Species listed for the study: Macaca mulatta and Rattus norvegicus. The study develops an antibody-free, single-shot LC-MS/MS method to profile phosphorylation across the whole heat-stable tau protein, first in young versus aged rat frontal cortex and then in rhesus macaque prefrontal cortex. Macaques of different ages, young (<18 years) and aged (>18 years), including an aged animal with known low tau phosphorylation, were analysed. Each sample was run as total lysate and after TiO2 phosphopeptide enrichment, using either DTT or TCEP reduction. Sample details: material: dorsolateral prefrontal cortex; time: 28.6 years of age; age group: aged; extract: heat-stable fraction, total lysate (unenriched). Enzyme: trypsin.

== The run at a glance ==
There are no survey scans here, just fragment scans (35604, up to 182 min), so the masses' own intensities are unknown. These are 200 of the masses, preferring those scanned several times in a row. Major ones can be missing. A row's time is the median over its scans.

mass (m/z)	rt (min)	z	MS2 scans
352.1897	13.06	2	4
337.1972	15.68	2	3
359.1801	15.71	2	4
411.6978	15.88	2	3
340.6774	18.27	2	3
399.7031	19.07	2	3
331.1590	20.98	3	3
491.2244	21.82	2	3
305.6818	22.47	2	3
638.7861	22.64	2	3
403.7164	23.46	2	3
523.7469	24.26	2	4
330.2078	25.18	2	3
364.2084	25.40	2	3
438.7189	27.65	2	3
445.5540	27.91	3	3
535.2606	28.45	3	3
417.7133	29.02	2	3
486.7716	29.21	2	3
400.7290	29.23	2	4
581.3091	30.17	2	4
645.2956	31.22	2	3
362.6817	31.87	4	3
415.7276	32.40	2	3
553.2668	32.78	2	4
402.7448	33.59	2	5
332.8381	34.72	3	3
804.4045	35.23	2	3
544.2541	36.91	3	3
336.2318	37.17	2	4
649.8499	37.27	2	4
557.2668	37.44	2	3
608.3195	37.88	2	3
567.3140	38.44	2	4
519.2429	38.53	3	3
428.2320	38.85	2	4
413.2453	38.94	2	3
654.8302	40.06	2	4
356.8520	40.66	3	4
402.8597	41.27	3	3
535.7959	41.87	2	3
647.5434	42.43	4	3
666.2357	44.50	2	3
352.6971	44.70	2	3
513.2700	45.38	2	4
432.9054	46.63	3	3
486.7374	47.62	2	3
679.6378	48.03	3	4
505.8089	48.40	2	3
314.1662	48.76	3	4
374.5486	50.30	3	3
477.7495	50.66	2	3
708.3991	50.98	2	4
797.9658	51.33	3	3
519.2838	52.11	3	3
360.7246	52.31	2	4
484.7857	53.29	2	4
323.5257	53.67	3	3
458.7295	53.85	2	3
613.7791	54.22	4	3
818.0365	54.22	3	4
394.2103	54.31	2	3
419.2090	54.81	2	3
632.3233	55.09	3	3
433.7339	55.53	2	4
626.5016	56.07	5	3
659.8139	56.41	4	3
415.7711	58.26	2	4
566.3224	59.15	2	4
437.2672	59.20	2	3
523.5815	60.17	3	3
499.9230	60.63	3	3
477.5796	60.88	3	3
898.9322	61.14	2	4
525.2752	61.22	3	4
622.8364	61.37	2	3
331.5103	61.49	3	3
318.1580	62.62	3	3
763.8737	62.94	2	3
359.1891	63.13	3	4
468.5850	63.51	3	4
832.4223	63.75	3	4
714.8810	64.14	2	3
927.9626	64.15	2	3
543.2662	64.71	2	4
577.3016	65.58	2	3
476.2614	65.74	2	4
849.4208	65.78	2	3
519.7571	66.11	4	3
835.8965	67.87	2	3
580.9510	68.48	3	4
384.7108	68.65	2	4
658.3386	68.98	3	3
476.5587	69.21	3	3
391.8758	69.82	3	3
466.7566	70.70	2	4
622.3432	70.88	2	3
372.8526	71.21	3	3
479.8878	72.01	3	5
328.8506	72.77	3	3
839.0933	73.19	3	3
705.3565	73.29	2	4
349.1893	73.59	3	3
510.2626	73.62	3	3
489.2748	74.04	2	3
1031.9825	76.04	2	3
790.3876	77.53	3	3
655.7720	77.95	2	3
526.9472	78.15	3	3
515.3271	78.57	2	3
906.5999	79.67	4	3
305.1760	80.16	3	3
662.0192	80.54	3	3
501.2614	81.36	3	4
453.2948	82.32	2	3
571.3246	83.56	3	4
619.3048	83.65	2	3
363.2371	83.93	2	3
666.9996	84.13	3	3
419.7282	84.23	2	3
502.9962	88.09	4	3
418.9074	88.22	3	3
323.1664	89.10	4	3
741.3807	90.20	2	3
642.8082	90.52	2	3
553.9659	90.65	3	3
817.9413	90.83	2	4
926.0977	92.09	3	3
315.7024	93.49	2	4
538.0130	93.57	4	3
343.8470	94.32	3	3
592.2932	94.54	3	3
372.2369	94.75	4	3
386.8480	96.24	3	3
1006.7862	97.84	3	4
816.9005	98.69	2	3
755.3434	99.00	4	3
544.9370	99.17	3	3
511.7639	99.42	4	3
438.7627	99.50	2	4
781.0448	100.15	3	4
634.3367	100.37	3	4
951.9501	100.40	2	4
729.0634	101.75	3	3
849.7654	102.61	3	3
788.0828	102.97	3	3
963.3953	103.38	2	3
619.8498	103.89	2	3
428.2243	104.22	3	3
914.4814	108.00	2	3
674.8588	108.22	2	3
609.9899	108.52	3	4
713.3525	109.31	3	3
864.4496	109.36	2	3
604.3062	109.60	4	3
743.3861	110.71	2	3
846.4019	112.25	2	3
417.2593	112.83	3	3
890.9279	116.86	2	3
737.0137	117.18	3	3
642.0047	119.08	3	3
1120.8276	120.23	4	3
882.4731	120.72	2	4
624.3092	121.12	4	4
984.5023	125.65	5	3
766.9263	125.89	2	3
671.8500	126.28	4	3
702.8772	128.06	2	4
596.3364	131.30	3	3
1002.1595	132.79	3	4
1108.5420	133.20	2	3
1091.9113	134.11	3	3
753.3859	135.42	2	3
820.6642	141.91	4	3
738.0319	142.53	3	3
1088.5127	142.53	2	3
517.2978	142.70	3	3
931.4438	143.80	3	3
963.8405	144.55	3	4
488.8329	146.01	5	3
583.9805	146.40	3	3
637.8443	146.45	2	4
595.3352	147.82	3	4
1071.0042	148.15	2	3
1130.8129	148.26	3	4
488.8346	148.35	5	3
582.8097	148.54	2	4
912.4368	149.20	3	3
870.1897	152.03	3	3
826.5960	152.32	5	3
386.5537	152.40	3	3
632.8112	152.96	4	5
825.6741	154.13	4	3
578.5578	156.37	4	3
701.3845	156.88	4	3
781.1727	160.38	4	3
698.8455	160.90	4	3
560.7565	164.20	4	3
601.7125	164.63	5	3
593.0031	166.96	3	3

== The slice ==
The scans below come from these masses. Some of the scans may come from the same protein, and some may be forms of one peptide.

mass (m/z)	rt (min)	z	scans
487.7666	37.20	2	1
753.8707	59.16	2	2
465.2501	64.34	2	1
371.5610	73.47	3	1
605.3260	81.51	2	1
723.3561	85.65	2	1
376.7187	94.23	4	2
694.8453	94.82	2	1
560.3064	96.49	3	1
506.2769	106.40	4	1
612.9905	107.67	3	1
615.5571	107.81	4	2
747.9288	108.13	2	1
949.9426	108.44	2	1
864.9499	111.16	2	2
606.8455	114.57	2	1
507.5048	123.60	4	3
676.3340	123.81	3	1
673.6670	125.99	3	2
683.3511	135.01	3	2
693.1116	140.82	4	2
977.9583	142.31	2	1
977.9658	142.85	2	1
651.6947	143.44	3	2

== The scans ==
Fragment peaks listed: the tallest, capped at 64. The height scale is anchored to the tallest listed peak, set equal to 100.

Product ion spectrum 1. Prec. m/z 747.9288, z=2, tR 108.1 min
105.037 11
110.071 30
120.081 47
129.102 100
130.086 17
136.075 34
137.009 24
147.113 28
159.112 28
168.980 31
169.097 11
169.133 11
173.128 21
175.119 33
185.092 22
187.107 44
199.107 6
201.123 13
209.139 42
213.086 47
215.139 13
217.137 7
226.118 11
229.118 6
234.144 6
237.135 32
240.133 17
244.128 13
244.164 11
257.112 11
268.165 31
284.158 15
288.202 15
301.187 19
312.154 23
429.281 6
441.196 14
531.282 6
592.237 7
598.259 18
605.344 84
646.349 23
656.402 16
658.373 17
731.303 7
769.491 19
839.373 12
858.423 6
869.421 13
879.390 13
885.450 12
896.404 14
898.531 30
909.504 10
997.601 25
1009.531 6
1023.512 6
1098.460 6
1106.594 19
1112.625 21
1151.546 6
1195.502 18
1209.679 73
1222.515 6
Identified fragments:
147.113: y1
244.164: y2
301.187: y3
429.281: y4
656.402: y6
769.491: y7
898.531: y8
997.601: y9
1112.625: y10
1209.679: y11
605.344: y11++
187.107: b2
129.102: y1-H2O
130.086: y1-NH3
284.158: y3-NH3
169.097: b2-H2O
268.165: b3-H2O
159.112: a2
312.154: int VPD
441.196: int PDVE
Sequences that fit:
  VSVPDVELNLKGPK (99%)

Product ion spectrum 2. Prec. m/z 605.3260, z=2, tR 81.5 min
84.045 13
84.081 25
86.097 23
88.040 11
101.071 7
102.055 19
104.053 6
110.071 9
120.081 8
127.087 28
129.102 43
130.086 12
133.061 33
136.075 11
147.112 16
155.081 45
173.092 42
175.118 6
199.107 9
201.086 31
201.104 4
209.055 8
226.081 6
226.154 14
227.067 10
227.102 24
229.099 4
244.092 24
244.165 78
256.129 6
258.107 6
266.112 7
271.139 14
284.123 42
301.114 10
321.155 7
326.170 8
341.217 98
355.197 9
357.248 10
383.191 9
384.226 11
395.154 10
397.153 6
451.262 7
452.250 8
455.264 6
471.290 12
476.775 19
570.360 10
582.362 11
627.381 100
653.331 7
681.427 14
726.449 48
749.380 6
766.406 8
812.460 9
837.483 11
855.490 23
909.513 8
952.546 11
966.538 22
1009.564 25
Identified fragments:
147.112: y1
244.165: y2
357.248: y3
471.290: y4
570.360: y5
627.381: y6
726.449: y7
855.490: y8
952.546: y9
476.775: y9++
1009.564: y10
201.086: b2
258.107: b3
129.102: y1-H2O
130.086: y1-NH3
226.154: y2-H2O
837.483: y8-H2O
173.092: a2
127.087: int GP-CO
155.081: int GP
199.107: int PE-CO
227.102: int PE
266.112: int EGP-H2O
271.139: int GVN
284.123: int EGP
326.170: int PEV
383.191: int GPEV
384.226: int GVNL
84.045: immonium E-H2O
84.081: immonium K-NH3
86.097: immonium L/I
102.055: immonium E
Sequences that fit:
  AEGPEVGVNLPK (99%)
Likely also present: DQGPMVLQPPK, 2+, precursor 605.32. Ions: b2 244.092, b3 301.114, y3 341.217, y5 582.362, y6 681.427, y9 966.538

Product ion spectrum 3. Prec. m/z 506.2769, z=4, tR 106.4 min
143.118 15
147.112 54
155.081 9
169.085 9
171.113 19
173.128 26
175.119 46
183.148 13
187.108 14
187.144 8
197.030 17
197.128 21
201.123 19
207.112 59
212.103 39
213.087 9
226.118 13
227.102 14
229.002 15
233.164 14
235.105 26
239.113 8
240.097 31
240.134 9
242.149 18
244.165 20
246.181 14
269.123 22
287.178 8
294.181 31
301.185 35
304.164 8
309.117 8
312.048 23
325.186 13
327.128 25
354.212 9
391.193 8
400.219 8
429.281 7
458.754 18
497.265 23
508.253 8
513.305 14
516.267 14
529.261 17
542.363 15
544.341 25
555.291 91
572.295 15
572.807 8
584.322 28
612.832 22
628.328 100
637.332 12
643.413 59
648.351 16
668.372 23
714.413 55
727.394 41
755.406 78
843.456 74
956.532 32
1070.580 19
Identified fragments:
147.112: y1
244.165: y2
301.185: y3
429.281: y4
542.363: y5
714.413: y7
843.456: y8
956.532: y9
1070.580: y10
584.322: y11++
612.832: y12++
648.351: y13++
400.219: b4
513.305: b5
628.328: b6
727.394: b7
226.118: int AGP
269.123: int GPN
325.186: int PNL
Sequences that fit:
  VKGDLDVAGPNLEGDLKGPK (99%)

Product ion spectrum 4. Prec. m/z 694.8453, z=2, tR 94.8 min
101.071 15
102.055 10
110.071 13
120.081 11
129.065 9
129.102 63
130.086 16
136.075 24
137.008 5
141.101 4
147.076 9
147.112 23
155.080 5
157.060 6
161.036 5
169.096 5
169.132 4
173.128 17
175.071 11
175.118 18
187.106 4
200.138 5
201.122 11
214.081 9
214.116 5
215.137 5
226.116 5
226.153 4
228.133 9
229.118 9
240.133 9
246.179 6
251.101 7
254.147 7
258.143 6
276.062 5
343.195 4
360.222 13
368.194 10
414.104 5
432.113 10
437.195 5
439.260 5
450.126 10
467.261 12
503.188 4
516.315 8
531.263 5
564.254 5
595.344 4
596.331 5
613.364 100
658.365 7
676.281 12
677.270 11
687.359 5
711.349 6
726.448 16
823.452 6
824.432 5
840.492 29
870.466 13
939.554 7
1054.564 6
Identified fragments:
147.112: y1
246.179: y2
360.222: y3
516.315: y5
613.364: y6
726.448: y7
840.492: y8
939.554: y9
175.071: b2
450.126: b5
129.102: y1-H2O
130.086: y1-NH3
343.195: y3-NH3
596.331: y6-NH3
157.060: b2-H2O
214.081: b3-H2O
432.113: b5-H2O
147.076: a2
155.080: int PG
161.036: int GC
200.138: int NL-CO
214.116: int VN
228.133: int NL
254.147: int PGV
276.062: int GCD
368.194: int PGVN
467.261: int PGVNV
Sequences that fit:
  SSGCDVNLPGVNVK (99%)

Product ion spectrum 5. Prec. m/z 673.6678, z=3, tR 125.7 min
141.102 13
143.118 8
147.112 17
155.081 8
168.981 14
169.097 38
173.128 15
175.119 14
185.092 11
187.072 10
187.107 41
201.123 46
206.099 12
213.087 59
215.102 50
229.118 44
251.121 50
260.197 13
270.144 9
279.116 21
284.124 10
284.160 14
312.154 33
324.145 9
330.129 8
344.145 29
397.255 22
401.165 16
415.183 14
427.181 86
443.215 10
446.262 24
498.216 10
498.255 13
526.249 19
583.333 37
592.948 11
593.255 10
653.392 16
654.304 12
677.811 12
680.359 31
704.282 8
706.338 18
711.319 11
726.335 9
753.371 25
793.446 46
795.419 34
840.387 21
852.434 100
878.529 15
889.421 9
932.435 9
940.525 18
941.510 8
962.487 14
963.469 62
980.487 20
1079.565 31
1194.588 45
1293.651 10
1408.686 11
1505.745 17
Identified fragments:
147.112: y1
260.197: y2
397.255: y3
583.333: y4
795.419: y6
852.434: y7
980.487: y8
1079.565: y9
1194.588: y10
1293.651: y11
1408.686: y12
1505.745: y13
753.371: y13++
215.102: b2
443.215: b4
726.335: b7
962.487: y8-H2O
963.469: y8-NH3
187.107: a2
141.102: int AP-CO
155.081: int GP
169.097: int AP
185.092: int PD-CO
187.072: int DA
201.123: int DI-CO
213.087: int PD
229.118: int DI
284.124: int DAP
312.154: int PDV
324.145: int WH
330.129: int DVD
344.145: int DID
415.183: int DIDA
427.181: int PDVD
526.249: int PDVDV
654.304: int PDVDVQ
Sequences that fit:
  VDIDAPDVDVQGPDWHLK (99%)

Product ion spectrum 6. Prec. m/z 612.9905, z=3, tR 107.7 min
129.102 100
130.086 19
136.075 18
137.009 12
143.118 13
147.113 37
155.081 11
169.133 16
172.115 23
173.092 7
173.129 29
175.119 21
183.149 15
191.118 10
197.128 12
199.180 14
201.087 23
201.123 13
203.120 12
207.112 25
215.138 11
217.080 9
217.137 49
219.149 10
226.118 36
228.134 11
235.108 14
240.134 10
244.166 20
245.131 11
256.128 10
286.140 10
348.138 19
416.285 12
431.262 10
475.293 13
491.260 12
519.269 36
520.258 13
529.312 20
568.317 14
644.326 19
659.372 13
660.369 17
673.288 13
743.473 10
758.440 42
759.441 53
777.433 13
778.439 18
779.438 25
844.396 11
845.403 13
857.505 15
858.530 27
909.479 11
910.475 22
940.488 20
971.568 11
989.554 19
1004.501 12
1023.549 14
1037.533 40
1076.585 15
Identified fragments:
147.113: y1
431.262: y4
568.317: y5
940.488: y9
1037.533: y10
519.269: y10++
129.102: y1-H2O
130.086: y1-NH3
201.123: y2-NH3
183.149: a2
Sequences that fit:
  LPQFGVSAPGSDLHVNAK (90%)

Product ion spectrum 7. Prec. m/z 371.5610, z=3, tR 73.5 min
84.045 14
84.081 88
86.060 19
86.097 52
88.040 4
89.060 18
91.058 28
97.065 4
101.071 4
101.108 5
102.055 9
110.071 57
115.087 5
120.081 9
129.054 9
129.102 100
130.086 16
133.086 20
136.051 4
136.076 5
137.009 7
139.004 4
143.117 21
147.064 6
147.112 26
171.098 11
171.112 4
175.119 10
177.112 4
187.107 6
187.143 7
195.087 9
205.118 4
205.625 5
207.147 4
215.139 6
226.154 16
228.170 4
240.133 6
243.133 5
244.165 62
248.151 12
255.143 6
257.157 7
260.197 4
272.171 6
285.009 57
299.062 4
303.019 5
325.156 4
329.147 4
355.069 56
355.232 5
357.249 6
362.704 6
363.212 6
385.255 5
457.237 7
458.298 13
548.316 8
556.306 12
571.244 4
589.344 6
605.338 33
Identified fragments:
147.112: y1
244.165: y2
357.249: y3
458.298: y4
228.170: b2
556.306: b6
129.102: y1-H2O
130.086: y1-NH3
226.154: y2-H2O
84.081: immonium K-NH3
86.097: immonium L/I
88.040: immonium D
101.108: immonium K
Sequences that fit:
  VKGGVDVTLPK (99%)

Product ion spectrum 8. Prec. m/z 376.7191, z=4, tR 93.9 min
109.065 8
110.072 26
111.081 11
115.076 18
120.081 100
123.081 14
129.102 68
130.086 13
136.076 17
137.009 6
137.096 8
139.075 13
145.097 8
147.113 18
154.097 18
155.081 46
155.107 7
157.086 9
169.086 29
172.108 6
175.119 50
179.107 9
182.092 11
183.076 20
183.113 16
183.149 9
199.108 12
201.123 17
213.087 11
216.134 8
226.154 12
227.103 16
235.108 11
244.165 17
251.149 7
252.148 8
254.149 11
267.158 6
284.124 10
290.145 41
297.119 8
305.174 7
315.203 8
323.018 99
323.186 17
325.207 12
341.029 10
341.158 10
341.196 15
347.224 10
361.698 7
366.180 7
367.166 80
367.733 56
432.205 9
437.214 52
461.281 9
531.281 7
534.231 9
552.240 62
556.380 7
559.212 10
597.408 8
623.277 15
Identified fragments:
147.113: y1
244.165: y2
315.203: y3
556.380: y5
347.224: y6++
461.281: y8++
201.123: b2
531.281: b10++
129.102: y1-H2O
130.086: y1-NH3
226.154: y2-H2O
183.113: b2-H2O
254.149: b3-H2O
110.072: immonium H
Sequences that fit:
  VTAPDVDLHLKAPK (90%)

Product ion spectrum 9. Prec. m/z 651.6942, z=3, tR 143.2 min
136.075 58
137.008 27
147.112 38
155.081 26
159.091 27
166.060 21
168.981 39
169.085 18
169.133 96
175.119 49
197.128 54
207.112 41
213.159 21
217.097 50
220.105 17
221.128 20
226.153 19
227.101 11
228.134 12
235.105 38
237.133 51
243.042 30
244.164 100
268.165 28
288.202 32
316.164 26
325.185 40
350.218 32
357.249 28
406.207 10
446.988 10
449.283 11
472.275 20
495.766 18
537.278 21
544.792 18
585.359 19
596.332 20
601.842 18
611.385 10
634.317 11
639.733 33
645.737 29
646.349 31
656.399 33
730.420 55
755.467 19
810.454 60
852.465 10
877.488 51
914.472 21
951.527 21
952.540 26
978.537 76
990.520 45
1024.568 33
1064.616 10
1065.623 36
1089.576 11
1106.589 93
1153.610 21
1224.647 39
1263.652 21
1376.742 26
Identified fragments:
147.112: y1
244.164: y2
357.249: y3
472.275: y4
585.359: y5
656.399: y6
755.467: y7
1024.568: y10
1153.610: y11
1224.647: y12
810.454: y16++
235.105: b2
226.153: y2-H2O
217.097: b2-H2O
316.164: b3-H2O
207.112: a2
268.165: int PGL
Sequences that fit:
  FSVPGLKAEGPDVALDLPK (99%)

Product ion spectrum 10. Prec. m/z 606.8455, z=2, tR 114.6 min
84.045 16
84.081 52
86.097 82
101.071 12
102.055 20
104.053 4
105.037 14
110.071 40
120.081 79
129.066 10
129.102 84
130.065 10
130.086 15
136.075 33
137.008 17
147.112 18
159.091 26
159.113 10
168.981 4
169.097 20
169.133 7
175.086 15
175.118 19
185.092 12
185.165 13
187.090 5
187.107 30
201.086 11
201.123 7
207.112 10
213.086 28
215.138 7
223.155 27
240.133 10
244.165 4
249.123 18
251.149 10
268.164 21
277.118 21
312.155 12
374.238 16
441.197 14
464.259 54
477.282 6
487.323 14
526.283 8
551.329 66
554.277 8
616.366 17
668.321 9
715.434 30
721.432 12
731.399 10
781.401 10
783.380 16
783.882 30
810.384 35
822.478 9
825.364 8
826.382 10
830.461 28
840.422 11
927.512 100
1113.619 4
Against scan 1, this peptide measures about 282.17 Da lighter. The peaks in common include scan 1's b2 and y1. Moved by the same mass: that scan's y6 to 374.238 (y3 here), y7 to 487.323 (y4 here), y8 to 616.366 (y5 here), y9 to 715.434 (y6 here), y10 to 830.461 (y7 here).
Identified fragments:
147.112: y1
374.238: y3
487.323: y4
616.366: y5
715.434: y6
830.461: y7
927.512: y8
464.259: y8++
1113.619: y10
187.107: b2
129.102: y1-H2O
130.086: y1-NH3
169.097: b2-H2O
268.164: b3-H2O
159.113: a2
312.155: int VPD
441.197: int PDVE
554.277: int PDVEL
668.321: int PDVELN
84.045: immonium E-H2O
84.081: immonium K-NH3
86.097: immonium L/I
102.055: immonium E
Sequences that fit:
  VSVPDVELNLK (99%)

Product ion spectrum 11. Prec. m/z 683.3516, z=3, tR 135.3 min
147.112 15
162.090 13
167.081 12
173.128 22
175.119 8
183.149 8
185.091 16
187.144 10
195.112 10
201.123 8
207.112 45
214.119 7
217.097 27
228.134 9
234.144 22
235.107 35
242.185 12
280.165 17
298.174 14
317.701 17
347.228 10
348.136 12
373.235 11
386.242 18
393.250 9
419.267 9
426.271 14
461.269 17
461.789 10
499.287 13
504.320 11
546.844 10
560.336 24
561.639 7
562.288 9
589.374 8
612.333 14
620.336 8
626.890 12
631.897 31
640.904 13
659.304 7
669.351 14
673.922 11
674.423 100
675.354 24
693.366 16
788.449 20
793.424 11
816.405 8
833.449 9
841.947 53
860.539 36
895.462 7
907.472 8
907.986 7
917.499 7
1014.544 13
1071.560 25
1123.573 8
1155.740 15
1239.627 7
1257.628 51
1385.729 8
Identified fragments:
147.112: y1
234.144: y2
347.228: y3
461.269: y4
560.336: y5
788.449: y7
917.499: y8
1014.544: y9
1071.560: y10
1257.628: y12
1385.729: y13
693.366: y13++
793.424: y15++
841.947: y16++
561.639: y16+++
907.472: y17++
235.107: b2
1239.627: y12-H2O
217.097: b2-H2O
348.136: b3-H2O
207.112: a2
167.081: int PS-H2O
173.128: int SL-CO
185.091: int PS
201.123: int SL
214.119: int VN
228.134: int NL
242.185: int LK
280.165: int PSL-H2O
298.174: int PSL
386.242: int SLKG
426.271: int PSLK
612.333: int PSLKGE
Sequences that fit:
  FSMPSLKGEGPELDVNLSK (99%)

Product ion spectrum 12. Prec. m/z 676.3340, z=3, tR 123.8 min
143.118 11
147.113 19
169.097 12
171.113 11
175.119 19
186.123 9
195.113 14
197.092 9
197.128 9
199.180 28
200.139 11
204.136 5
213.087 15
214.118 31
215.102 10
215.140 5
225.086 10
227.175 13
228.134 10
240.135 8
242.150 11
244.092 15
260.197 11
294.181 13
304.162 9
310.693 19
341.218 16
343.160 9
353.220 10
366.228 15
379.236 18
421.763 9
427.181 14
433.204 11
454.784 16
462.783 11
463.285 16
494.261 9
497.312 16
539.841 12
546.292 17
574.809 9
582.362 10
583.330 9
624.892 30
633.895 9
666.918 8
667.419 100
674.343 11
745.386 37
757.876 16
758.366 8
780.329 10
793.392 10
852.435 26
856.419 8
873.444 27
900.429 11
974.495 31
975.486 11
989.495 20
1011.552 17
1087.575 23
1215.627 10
Identified fragments:
147.113: y1
260.197: y2
583.330: y4
852.435: y7
989.495: y8
757.876: y13++
793.392: y14++
214.118: b2
197.092: b2-NH3
186.123: a2
Sequences that fit:
  VNIDAPDVDVHGPDWHLK (90%)
Likely also present: IIGAVDQIQLTQAQLEER, 3+, precursor 675.70. Ions: y1 175.119, b2 227.175, y2 304.162, y3 433.204, y4 546.292, y5 674.343, y6 745.386, y7 873.444, y8 974.495, y9 1087.575, y10 1215.627

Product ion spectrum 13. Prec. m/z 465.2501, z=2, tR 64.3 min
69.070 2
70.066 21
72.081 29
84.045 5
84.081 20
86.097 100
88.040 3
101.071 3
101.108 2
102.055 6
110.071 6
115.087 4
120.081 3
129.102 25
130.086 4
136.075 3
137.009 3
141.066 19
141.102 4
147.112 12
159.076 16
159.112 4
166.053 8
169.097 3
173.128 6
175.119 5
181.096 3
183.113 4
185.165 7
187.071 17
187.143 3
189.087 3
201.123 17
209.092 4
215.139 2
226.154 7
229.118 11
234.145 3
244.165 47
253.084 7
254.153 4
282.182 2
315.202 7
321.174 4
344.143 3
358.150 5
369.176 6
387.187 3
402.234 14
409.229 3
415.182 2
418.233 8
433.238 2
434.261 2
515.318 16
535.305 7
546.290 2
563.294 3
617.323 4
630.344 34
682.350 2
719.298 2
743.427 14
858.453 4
Identified fragments:
147.112: y1
244.165: y2
315.202: y3
402.234: y4
515.318: y5
630.344: y6
743.427: y7
858.453: y8
187.071: b2
415.182: b4
129.102: y1-H2O
130.086: y1-NH3
226.154: y2-H2O
159.076: a2
387.187: a4
141.102: int AP-CO
169.097: int AP
173.128: int IS-CO
183.113: int IS-H2O
201.123: int IS
229.118: int DI
344.143: int DID
70.066: immonium P
84.081: immonium K-NH3
86.097: immonium L/I
88.040: immonium D
101.108: immonium K
Sequences that fit:
  ADIDISAPK (99%)

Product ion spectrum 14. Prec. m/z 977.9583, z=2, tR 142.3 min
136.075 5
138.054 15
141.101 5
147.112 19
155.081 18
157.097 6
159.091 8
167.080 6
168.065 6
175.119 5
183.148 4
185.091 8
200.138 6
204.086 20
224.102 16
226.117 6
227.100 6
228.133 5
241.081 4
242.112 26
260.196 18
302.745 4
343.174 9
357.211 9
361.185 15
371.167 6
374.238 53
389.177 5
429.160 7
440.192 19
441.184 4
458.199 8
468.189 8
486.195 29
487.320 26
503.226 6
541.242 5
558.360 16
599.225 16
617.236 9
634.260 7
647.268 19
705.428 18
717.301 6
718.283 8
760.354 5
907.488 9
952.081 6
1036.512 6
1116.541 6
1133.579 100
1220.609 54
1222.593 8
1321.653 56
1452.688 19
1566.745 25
Identified fragments:
147.112: y1
260.196: y2
374.238: y3
487.320: y4
558.360: y5
705.428: y6
907.488: y8
1036.512: y9
1133.579: y10
1220.609: y11
1321.653: y12
1452.688: y13
1566.745: y14
155.081: b2
242.112: b3
389.177: b4
503.226: b5
634.260: b6
357.211: y3-NH3
1116.541: y10-NH3
224.102: b3-H2O
371.167: b4-H2O
486.195: b5-NH3
617.236: b6-NH3
717.301: b7-H2O
718.283: b7-NH3
361.185: a4
157.097: int PS-CO
167.080: int PS-H2O
185.091: int PS
200.138: int IN-CO
227.100: int PE
228.133: int IN
429.160: int PESD
647.268: int PESDFA
Sequences that fit:
  GPSFNMTSPESDFAINLK (90%)

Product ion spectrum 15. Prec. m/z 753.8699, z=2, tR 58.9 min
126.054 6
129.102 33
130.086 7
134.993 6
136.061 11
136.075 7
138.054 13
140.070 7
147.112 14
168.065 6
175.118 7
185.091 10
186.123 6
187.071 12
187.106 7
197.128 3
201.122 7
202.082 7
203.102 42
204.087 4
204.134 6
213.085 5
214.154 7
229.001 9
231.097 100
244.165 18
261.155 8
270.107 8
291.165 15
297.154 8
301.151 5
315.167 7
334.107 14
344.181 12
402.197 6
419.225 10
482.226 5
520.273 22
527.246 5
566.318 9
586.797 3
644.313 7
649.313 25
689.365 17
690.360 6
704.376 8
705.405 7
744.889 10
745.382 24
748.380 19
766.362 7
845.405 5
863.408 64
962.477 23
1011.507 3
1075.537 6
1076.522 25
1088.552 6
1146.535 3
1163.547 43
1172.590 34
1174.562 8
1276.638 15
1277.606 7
Identified fragments:
147.112: y1
204.134: y2
291.165: y3
419.225: y4
520.273: y5
649.313: y6
748.380: y7
863.408: y8
962.477: y9
1076.522: y10
1163.547: y11
1276.638: y12
231.097: b2
344.181: b3
129.102: y1-H2O
130.086: y1-NH3
186.123: y2-H2O
187.106: y2-NH3
402.197: y4-NH3
845.405: y8-H2O
213.085: b2-H2O
527.246: b5-H2O
203.102: a2
201.122: int IS
202.082: int SN
297.154: int ISN-H2O
301.151: int SNV
315.167: int ISN
Sequences that fit:
  TEISNVDVETQSGK (99%)

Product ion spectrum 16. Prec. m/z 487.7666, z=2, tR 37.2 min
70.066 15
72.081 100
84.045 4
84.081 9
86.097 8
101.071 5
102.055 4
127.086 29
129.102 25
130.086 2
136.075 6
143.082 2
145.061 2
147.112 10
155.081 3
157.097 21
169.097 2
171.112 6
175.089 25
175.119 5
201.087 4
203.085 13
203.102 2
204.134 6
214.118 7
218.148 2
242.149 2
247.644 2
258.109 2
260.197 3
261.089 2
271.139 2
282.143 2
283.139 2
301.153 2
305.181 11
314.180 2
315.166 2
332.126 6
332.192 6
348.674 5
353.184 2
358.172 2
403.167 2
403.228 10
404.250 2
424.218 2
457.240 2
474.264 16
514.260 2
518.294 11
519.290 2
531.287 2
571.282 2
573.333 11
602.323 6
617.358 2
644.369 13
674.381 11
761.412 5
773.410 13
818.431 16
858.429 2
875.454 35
Identified fragments:
147.112: y1
218.148: y2
305.181: y3
404.250: y4
518.294: y5
617.358: y6
674.381: y7
761.412: y8
818.431: y9
875.454: y10
157.097: b2
214.118: b3
301.153: b4
358.172: b5
457.240: b6
571.282: b7
130.086: y1-NH3
858.429: y10-NH3
283.139: b4-H2O
129.102: a2
145.061: int GS
271.139: int GVN
72.081: immonium V
84.081: immonium K-NH3
Sequences that fit:
  VGGSGVNVSAK (99%)

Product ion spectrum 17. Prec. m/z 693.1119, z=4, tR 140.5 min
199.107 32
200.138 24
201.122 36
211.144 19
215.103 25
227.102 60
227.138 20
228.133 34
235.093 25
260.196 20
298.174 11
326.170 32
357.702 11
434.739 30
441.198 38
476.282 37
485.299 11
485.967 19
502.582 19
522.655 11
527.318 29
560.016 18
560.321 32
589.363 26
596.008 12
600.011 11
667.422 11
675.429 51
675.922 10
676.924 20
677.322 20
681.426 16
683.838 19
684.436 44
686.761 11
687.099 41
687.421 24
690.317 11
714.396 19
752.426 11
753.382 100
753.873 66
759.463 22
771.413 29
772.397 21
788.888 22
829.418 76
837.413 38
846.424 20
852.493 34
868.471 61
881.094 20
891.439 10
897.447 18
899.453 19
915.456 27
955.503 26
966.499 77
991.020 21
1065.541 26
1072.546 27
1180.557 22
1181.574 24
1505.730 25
Identified fragments:
260.196: y2
560.321: y4
772.397: y6
829.418: y7
1065.541: y9
1180.557: y10
1505.730: y13
753.382: y13++
502.582: y13+++
788.888: y14++
215.103: b2
527.318: b5
852.493: b8
837.413: b23+++
326.170: int PEV
441.198: int PEVD
677.322: int PEVDVH
Sequences that fit:
  VDIKAPEVNLNAPEVDVHGPDWNLK (90%)

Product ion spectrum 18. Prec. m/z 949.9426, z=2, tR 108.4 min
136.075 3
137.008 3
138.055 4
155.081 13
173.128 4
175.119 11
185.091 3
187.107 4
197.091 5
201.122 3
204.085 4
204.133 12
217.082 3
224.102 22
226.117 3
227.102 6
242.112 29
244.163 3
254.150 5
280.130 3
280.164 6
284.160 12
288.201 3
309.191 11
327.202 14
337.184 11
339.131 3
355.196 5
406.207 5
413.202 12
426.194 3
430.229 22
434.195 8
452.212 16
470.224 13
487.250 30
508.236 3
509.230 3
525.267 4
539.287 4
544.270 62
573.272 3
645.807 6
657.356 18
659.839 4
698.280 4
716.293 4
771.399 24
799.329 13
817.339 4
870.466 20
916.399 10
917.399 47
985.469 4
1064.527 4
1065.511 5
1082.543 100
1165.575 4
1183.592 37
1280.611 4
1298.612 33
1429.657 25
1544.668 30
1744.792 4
Identified fragments:
204.133: y2
430.229: y4
487.250: y5
544.270: y6
657.356: y7
771.399: y8
870.466: y9
1082.543: y11
1183.592: y12
1298.612: y13
1429.657: y14
1744.792: y17
155.081: b2
242.112: b3
355.196: b4
470.224: b5
716.293: b7
817.339: b8
187.107: y2-NH3
413.202: y4-NH3
1064.527: y11-H2O
1065.511: y11-NH3
1165.575: y12-H2O
1280.611: y13-H2O
224.102: b3-H2O
337.184: b4-H2O
452.212: b5-H2O
698.280: b7-H2O
799.329: b8-H2O
327.202: a4
173.128: int SL-CO
185.091: int PS
201.122: int SL
217.082: int DT
227.102: int PE
426.194: int PDVN
Sequences that fit:
  GPSLDMDTPDVNIGGPEGK (99%)

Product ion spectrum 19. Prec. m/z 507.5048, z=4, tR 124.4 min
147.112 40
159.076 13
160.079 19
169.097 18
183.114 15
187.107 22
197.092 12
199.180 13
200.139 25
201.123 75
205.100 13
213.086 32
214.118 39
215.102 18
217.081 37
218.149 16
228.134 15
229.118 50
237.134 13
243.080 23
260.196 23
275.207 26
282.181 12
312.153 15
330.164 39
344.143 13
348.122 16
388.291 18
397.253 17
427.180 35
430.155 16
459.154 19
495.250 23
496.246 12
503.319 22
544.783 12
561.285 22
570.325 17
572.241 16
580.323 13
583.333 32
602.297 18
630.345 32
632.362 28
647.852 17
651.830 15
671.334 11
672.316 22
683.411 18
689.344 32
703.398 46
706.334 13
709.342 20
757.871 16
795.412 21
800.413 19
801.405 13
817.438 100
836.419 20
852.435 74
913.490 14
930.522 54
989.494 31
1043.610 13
Same neutral mass as scan 12, at another charge. The peaks in common include that scan's b2, y1, y2, y4, y7, y8 and y13++.
Identified fragments:
147.112: y1
260.196: y2
397.253: y3
583.333: y4
795.412: y6
852.435: y7
989.494: y8
495.250: y8++
544.783: y9++
602.297: y10++
651.830: y11++
709.342: y12++
757.871: y13++
214.118: b2
197.092: b2-NH3
312.153: int PDV
427.180: int PDVD
Sequences that fit:
  VNIDAPDVDVHGPDWHLK (99%)

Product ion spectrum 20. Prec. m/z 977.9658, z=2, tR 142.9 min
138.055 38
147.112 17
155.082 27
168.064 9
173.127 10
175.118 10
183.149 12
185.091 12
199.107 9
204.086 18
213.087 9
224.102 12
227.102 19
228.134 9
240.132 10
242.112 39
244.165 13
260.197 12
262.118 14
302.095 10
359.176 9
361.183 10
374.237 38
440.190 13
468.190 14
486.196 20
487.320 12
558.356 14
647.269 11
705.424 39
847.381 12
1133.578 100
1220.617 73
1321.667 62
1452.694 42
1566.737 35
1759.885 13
The same precursor as scan 14. The peaks in common include that scan's y4, y5, y6, y10, y11, y12, y13 and y14.
Identified fragments:
147.112: y1
260.197: y2
374.237: y3
487.320: y4
558.356: y5
705.424: y6
1133.578: y10
1220.617: y11
1321.667: y12
1452.694: y13
1566.737: y14
155.082: b2
242.112: b3
224.102: b3-H2O
486.196: b5-NH3
185.091: int PS
199.107: int PE-CO
227.102: int PE
228.134: int IN
262.118: int FN
Sequences that fit:
  GPSFNMTSPESDFAINLK (99%)

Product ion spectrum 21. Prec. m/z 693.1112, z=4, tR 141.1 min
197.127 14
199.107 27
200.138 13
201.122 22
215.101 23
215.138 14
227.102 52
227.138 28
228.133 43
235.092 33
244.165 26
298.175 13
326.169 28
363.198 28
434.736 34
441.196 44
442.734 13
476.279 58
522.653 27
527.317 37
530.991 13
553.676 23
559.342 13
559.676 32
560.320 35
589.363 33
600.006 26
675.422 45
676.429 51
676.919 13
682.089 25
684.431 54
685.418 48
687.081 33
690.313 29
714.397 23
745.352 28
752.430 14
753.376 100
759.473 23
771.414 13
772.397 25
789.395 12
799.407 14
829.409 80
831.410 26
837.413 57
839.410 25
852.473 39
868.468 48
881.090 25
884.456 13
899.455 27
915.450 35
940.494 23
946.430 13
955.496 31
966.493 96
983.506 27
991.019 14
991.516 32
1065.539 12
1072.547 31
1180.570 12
Same precursor as scan 17. Shared peaks include that scan's b8, b23+++, y4, y6, y7, y9, y10 and y13++.
Identified fragments:
560.320: y4
772.397: y6
829.409: y7
966.493: y8
1065.539: y9
1180.570: y10
753.376: y13++
215.101: b2
527.317: b5
852.473: b8
799.407: b22+++
837.413: b23+++
991.019: b19-NH3++
326.169: int PEV
441.196: int PEVD
991.516: b19-NH3++ iso1
Sequences that fit:
  VDIKAPEVNLNAPEVDVHGPDWNLK (99%)

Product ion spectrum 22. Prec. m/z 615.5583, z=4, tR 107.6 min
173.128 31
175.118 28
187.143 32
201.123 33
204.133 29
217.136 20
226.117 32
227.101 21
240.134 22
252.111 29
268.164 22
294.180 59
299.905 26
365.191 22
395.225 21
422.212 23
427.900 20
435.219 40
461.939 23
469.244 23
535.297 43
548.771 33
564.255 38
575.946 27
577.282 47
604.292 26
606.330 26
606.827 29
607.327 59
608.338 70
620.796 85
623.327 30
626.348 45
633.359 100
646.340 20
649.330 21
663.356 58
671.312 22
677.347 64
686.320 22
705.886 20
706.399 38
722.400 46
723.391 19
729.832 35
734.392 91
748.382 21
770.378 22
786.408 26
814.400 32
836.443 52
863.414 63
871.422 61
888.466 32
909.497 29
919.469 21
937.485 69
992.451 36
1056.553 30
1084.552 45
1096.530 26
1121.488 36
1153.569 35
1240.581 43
Identified fragments:
204.133: y2
435.219: y5
564.255: y6
677.347: y7
814.400: y8
871.422: y9
1096.530: y11
548.771: y11++
1153.569: y12
577.282: y12++
1240.581: y13
620.796: y13++
686.320: y14++
729.832: y15++
863.414: y18++
575.946: y18+++
252.111: b3
365.191: b4
422.212: b5
535.297: b6
663.356: b7
734.392: b8
888.466: b10
706.399: a8
173.128: int LS-CO
201.123: int LS
226.117: int PQ
268.164: int PGL
Sequences that fit:
  GGHIGLQAPGLSMSGPQGHLESGSGK (99%)

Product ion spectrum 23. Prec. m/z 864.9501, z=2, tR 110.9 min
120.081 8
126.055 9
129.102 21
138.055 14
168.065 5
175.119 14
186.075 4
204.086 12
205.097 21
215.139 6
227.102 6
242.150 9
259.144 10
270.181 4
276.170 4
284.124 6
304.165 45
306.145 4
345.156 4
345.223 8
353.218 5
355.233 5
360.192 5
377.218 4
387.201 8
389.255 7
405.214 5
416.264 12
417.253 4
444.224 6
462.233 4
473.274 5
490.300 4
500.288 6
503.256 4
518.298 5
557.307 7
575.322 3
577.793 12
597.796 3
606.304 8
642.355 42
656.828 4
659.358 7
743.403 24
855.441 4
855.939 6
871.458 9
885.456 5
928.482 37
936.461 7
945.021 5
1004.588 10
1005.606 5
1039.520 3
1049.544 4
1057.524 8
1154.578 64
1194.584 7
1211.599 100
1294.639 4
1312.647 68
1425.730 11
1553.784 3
Identified fragments:
175.119: y1
345.223: y3
416.264: y4
642.355: y6
743.403: y7
871.458: y8
928.482: y9
1057.524: y10
1154.578: y11
577.793: y11++
1211.599: y12
606.304: y12++
1312.647: y13
656.828: y13++
1425.730: y14
205.097: b2
304.165: b3
417.253: b4
518.298: b5
575.322: b6
1039.520: y10-H2O
1294.639: y13-H2O
500.288: b5-H2O
557.307: b6-H2O
276.170: a3
389.255: a4
490.300: a5
855.939: precursor-H2O++
215.139: int LT
227.102: int PE
270.181: int GVL
284.124: int GPE
120.081: immonium F
Sequences that fit:
  FGVLTGPEGQTPEAGLR (99%)
Likely also present: IQLVEEELDRAQER, 2+, precursor 864.45. Ions: b2 242.150, b3 355.233, y4 503.256, y5 659.358, b13 1553.784

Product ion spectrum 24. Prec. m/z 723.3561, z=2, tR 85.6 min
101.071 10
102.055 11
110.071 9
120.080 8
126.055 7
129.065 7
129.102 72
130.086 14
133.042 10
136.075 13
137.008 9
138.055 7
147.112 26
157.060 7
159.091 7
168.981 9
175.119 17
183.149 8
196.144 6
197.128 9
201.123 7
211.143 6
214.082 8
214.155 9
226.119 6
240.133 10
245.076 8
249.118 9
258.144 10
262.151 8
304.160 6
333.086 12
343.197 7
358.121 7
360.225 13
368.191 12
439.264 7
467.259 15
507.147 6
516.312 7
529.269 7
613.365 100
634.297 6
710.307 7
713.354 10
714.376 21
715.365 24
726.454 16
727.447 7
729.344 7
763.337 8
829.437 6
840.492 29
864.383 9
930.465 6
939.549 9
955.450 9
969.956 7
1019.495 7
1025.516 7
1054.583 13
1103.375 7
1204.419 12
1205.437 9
Relative to scan 4, this peptide measures about 57.02 Da heavier. Recurring here: that scan's y1, y3, y5, y6, y7, y8 and y9. Moved by the same mass: scan 4's b5 to 507.147.
Identified fragments:
147.112: y1
360.225: y3
516.312: y5
613.365: y6
726.454: y7
840.492: y8
939.549: y9
1054.583: y10
507.147: b5
129.102: y1-H2O
130.086: y1-NH3
343.197: y3-NH3
157.060: b2-H2O
214.082: b3-H2O
333.086: int GC(+57.02)D
368.191: int PGVN
467.259: int PGVNV
133.042: immonium C(cam)
Sequences that fit:
  SSGC(+57.02)DVNLPGVNVK (99%)

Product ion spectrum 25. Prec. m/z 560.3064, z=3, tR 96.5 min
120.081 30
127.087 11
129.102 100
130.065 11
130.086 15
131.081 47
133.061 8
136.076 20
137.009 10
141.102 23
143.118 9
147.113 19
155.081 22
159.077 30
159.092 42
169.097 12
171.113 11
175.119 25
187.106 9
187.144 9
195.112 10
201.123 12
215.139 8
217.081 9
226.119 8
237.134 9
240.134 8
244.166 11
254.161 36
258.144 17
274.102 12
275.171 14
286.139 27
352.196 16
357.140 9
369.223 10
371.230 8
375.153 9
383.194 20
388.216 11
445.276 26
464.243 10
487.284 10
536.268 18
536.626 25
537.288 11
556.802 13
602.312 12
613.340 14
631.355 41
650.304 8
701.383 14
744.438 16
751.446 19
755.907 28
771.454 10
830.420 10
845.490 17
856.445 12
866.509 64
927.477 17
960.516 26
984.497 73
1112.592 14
Identified fragments:
147.113: y1
244.166: y2
388.216: y4
487.284: y5
602.312: y6
701.383: y7
830.420: y8
927.477: y9
464.243: y9++
984.497: y10
1112.592: y11
556.802: y11++
613.340: y12++
755.907: y15++
536.626: y16+++
169.097: b2
226.119: b3
129.102: y1-H2O
130.086: y1-NH3
960.516: b10-H2O
141.102: a2
286.139: int GLD
383.194: int PGLD
Sequences that fit:
  APGLDIKGPEVDVSGPK (99%)

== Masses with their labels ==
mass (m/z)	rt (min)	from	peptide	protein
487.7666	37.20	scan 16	VGGSGVNVSAK	AHNAK
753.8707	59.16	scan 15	TEISNVDVETQSGK	AHNAK
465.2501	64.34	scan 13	ADIDISAPK	AHNAK
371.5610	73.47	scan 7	VKGGVDVTLPK	AHNAK
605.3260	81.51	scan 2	AEGPEVGVNLPK	AHNAK
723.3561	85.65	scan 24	SSGC(+57.02)DVNLPGVNVK	AHNAK
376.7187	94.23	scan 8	VTAPDVDLHLKAPK	AHNAK
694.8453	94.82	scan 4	SSGCDVNLPGVNVK	AHNAK
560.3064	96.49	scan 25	APGLDIKGPEVDVSGPK	AHNAK
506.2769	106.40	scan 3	VKGDLDVAGPNLEGDLKGPK	AHNAK
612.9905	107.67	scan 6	LPQFGVSAPGSDLHVNAK	AHNAK
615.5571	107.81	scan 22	GGHIGLQAPGLSMSGPQGHLESGSGK	AHNAK
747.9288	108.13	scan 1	VSVPDVELNLKGPK	AHNAK
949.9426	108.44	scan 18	GPSLDMDTPDVNIGGPEGK	AHNAK
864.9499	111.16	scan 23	FGVLTGPEGQTPEAGLR	AHNAK
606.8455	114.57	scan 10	VSVPDVELNLK	AHNAK
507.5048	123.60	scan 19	VNIDAPDVDVHGPDWHLK	AHNAK
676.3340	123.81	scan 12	VNIDAPDVDVHGPDWHLK	AHNAK
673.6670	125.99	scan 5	VDIDAPDVDVQGPDWHLK	AHNAK
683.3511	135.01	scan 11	FSMPSLKGEGPELDVNLSK	AHNAK
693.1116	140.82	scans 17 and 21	VDIKAPEVNLNAPEVDVHGPDWNLK	AHNAK
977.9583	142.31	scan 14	GPSFNMTSPESDFAINLK	AHNAK
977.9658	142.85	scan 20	GPSFNMTSPESDFAINLK	AHNAK
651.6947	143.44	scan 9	FSVPGLKAEGPDVALDLPK	AHNAK

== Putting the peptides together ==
- Scans 1, 2, 3, 4, 5, 6, 7, 8, 9, 10, 11, 12, 13, 14, 15, 16, 17, 18, 19, 20, 21, 22, 23, 24 and 25: 21 peptides of AHNAK nucleoprotein (AHNAK, F6S2X3). These scans cover residues 191-204, 255-265, 316-332, 585-595, 734-751, 1009-1027, 2460-2471, 3067-3084, 3259-3275, 3350-3408, 3417-3435, 4278-4286, 4358-4376, 4851-4864, 5343-5360, 5434-5447, 5480-5497 and 5565-5590 of its 5825 residues.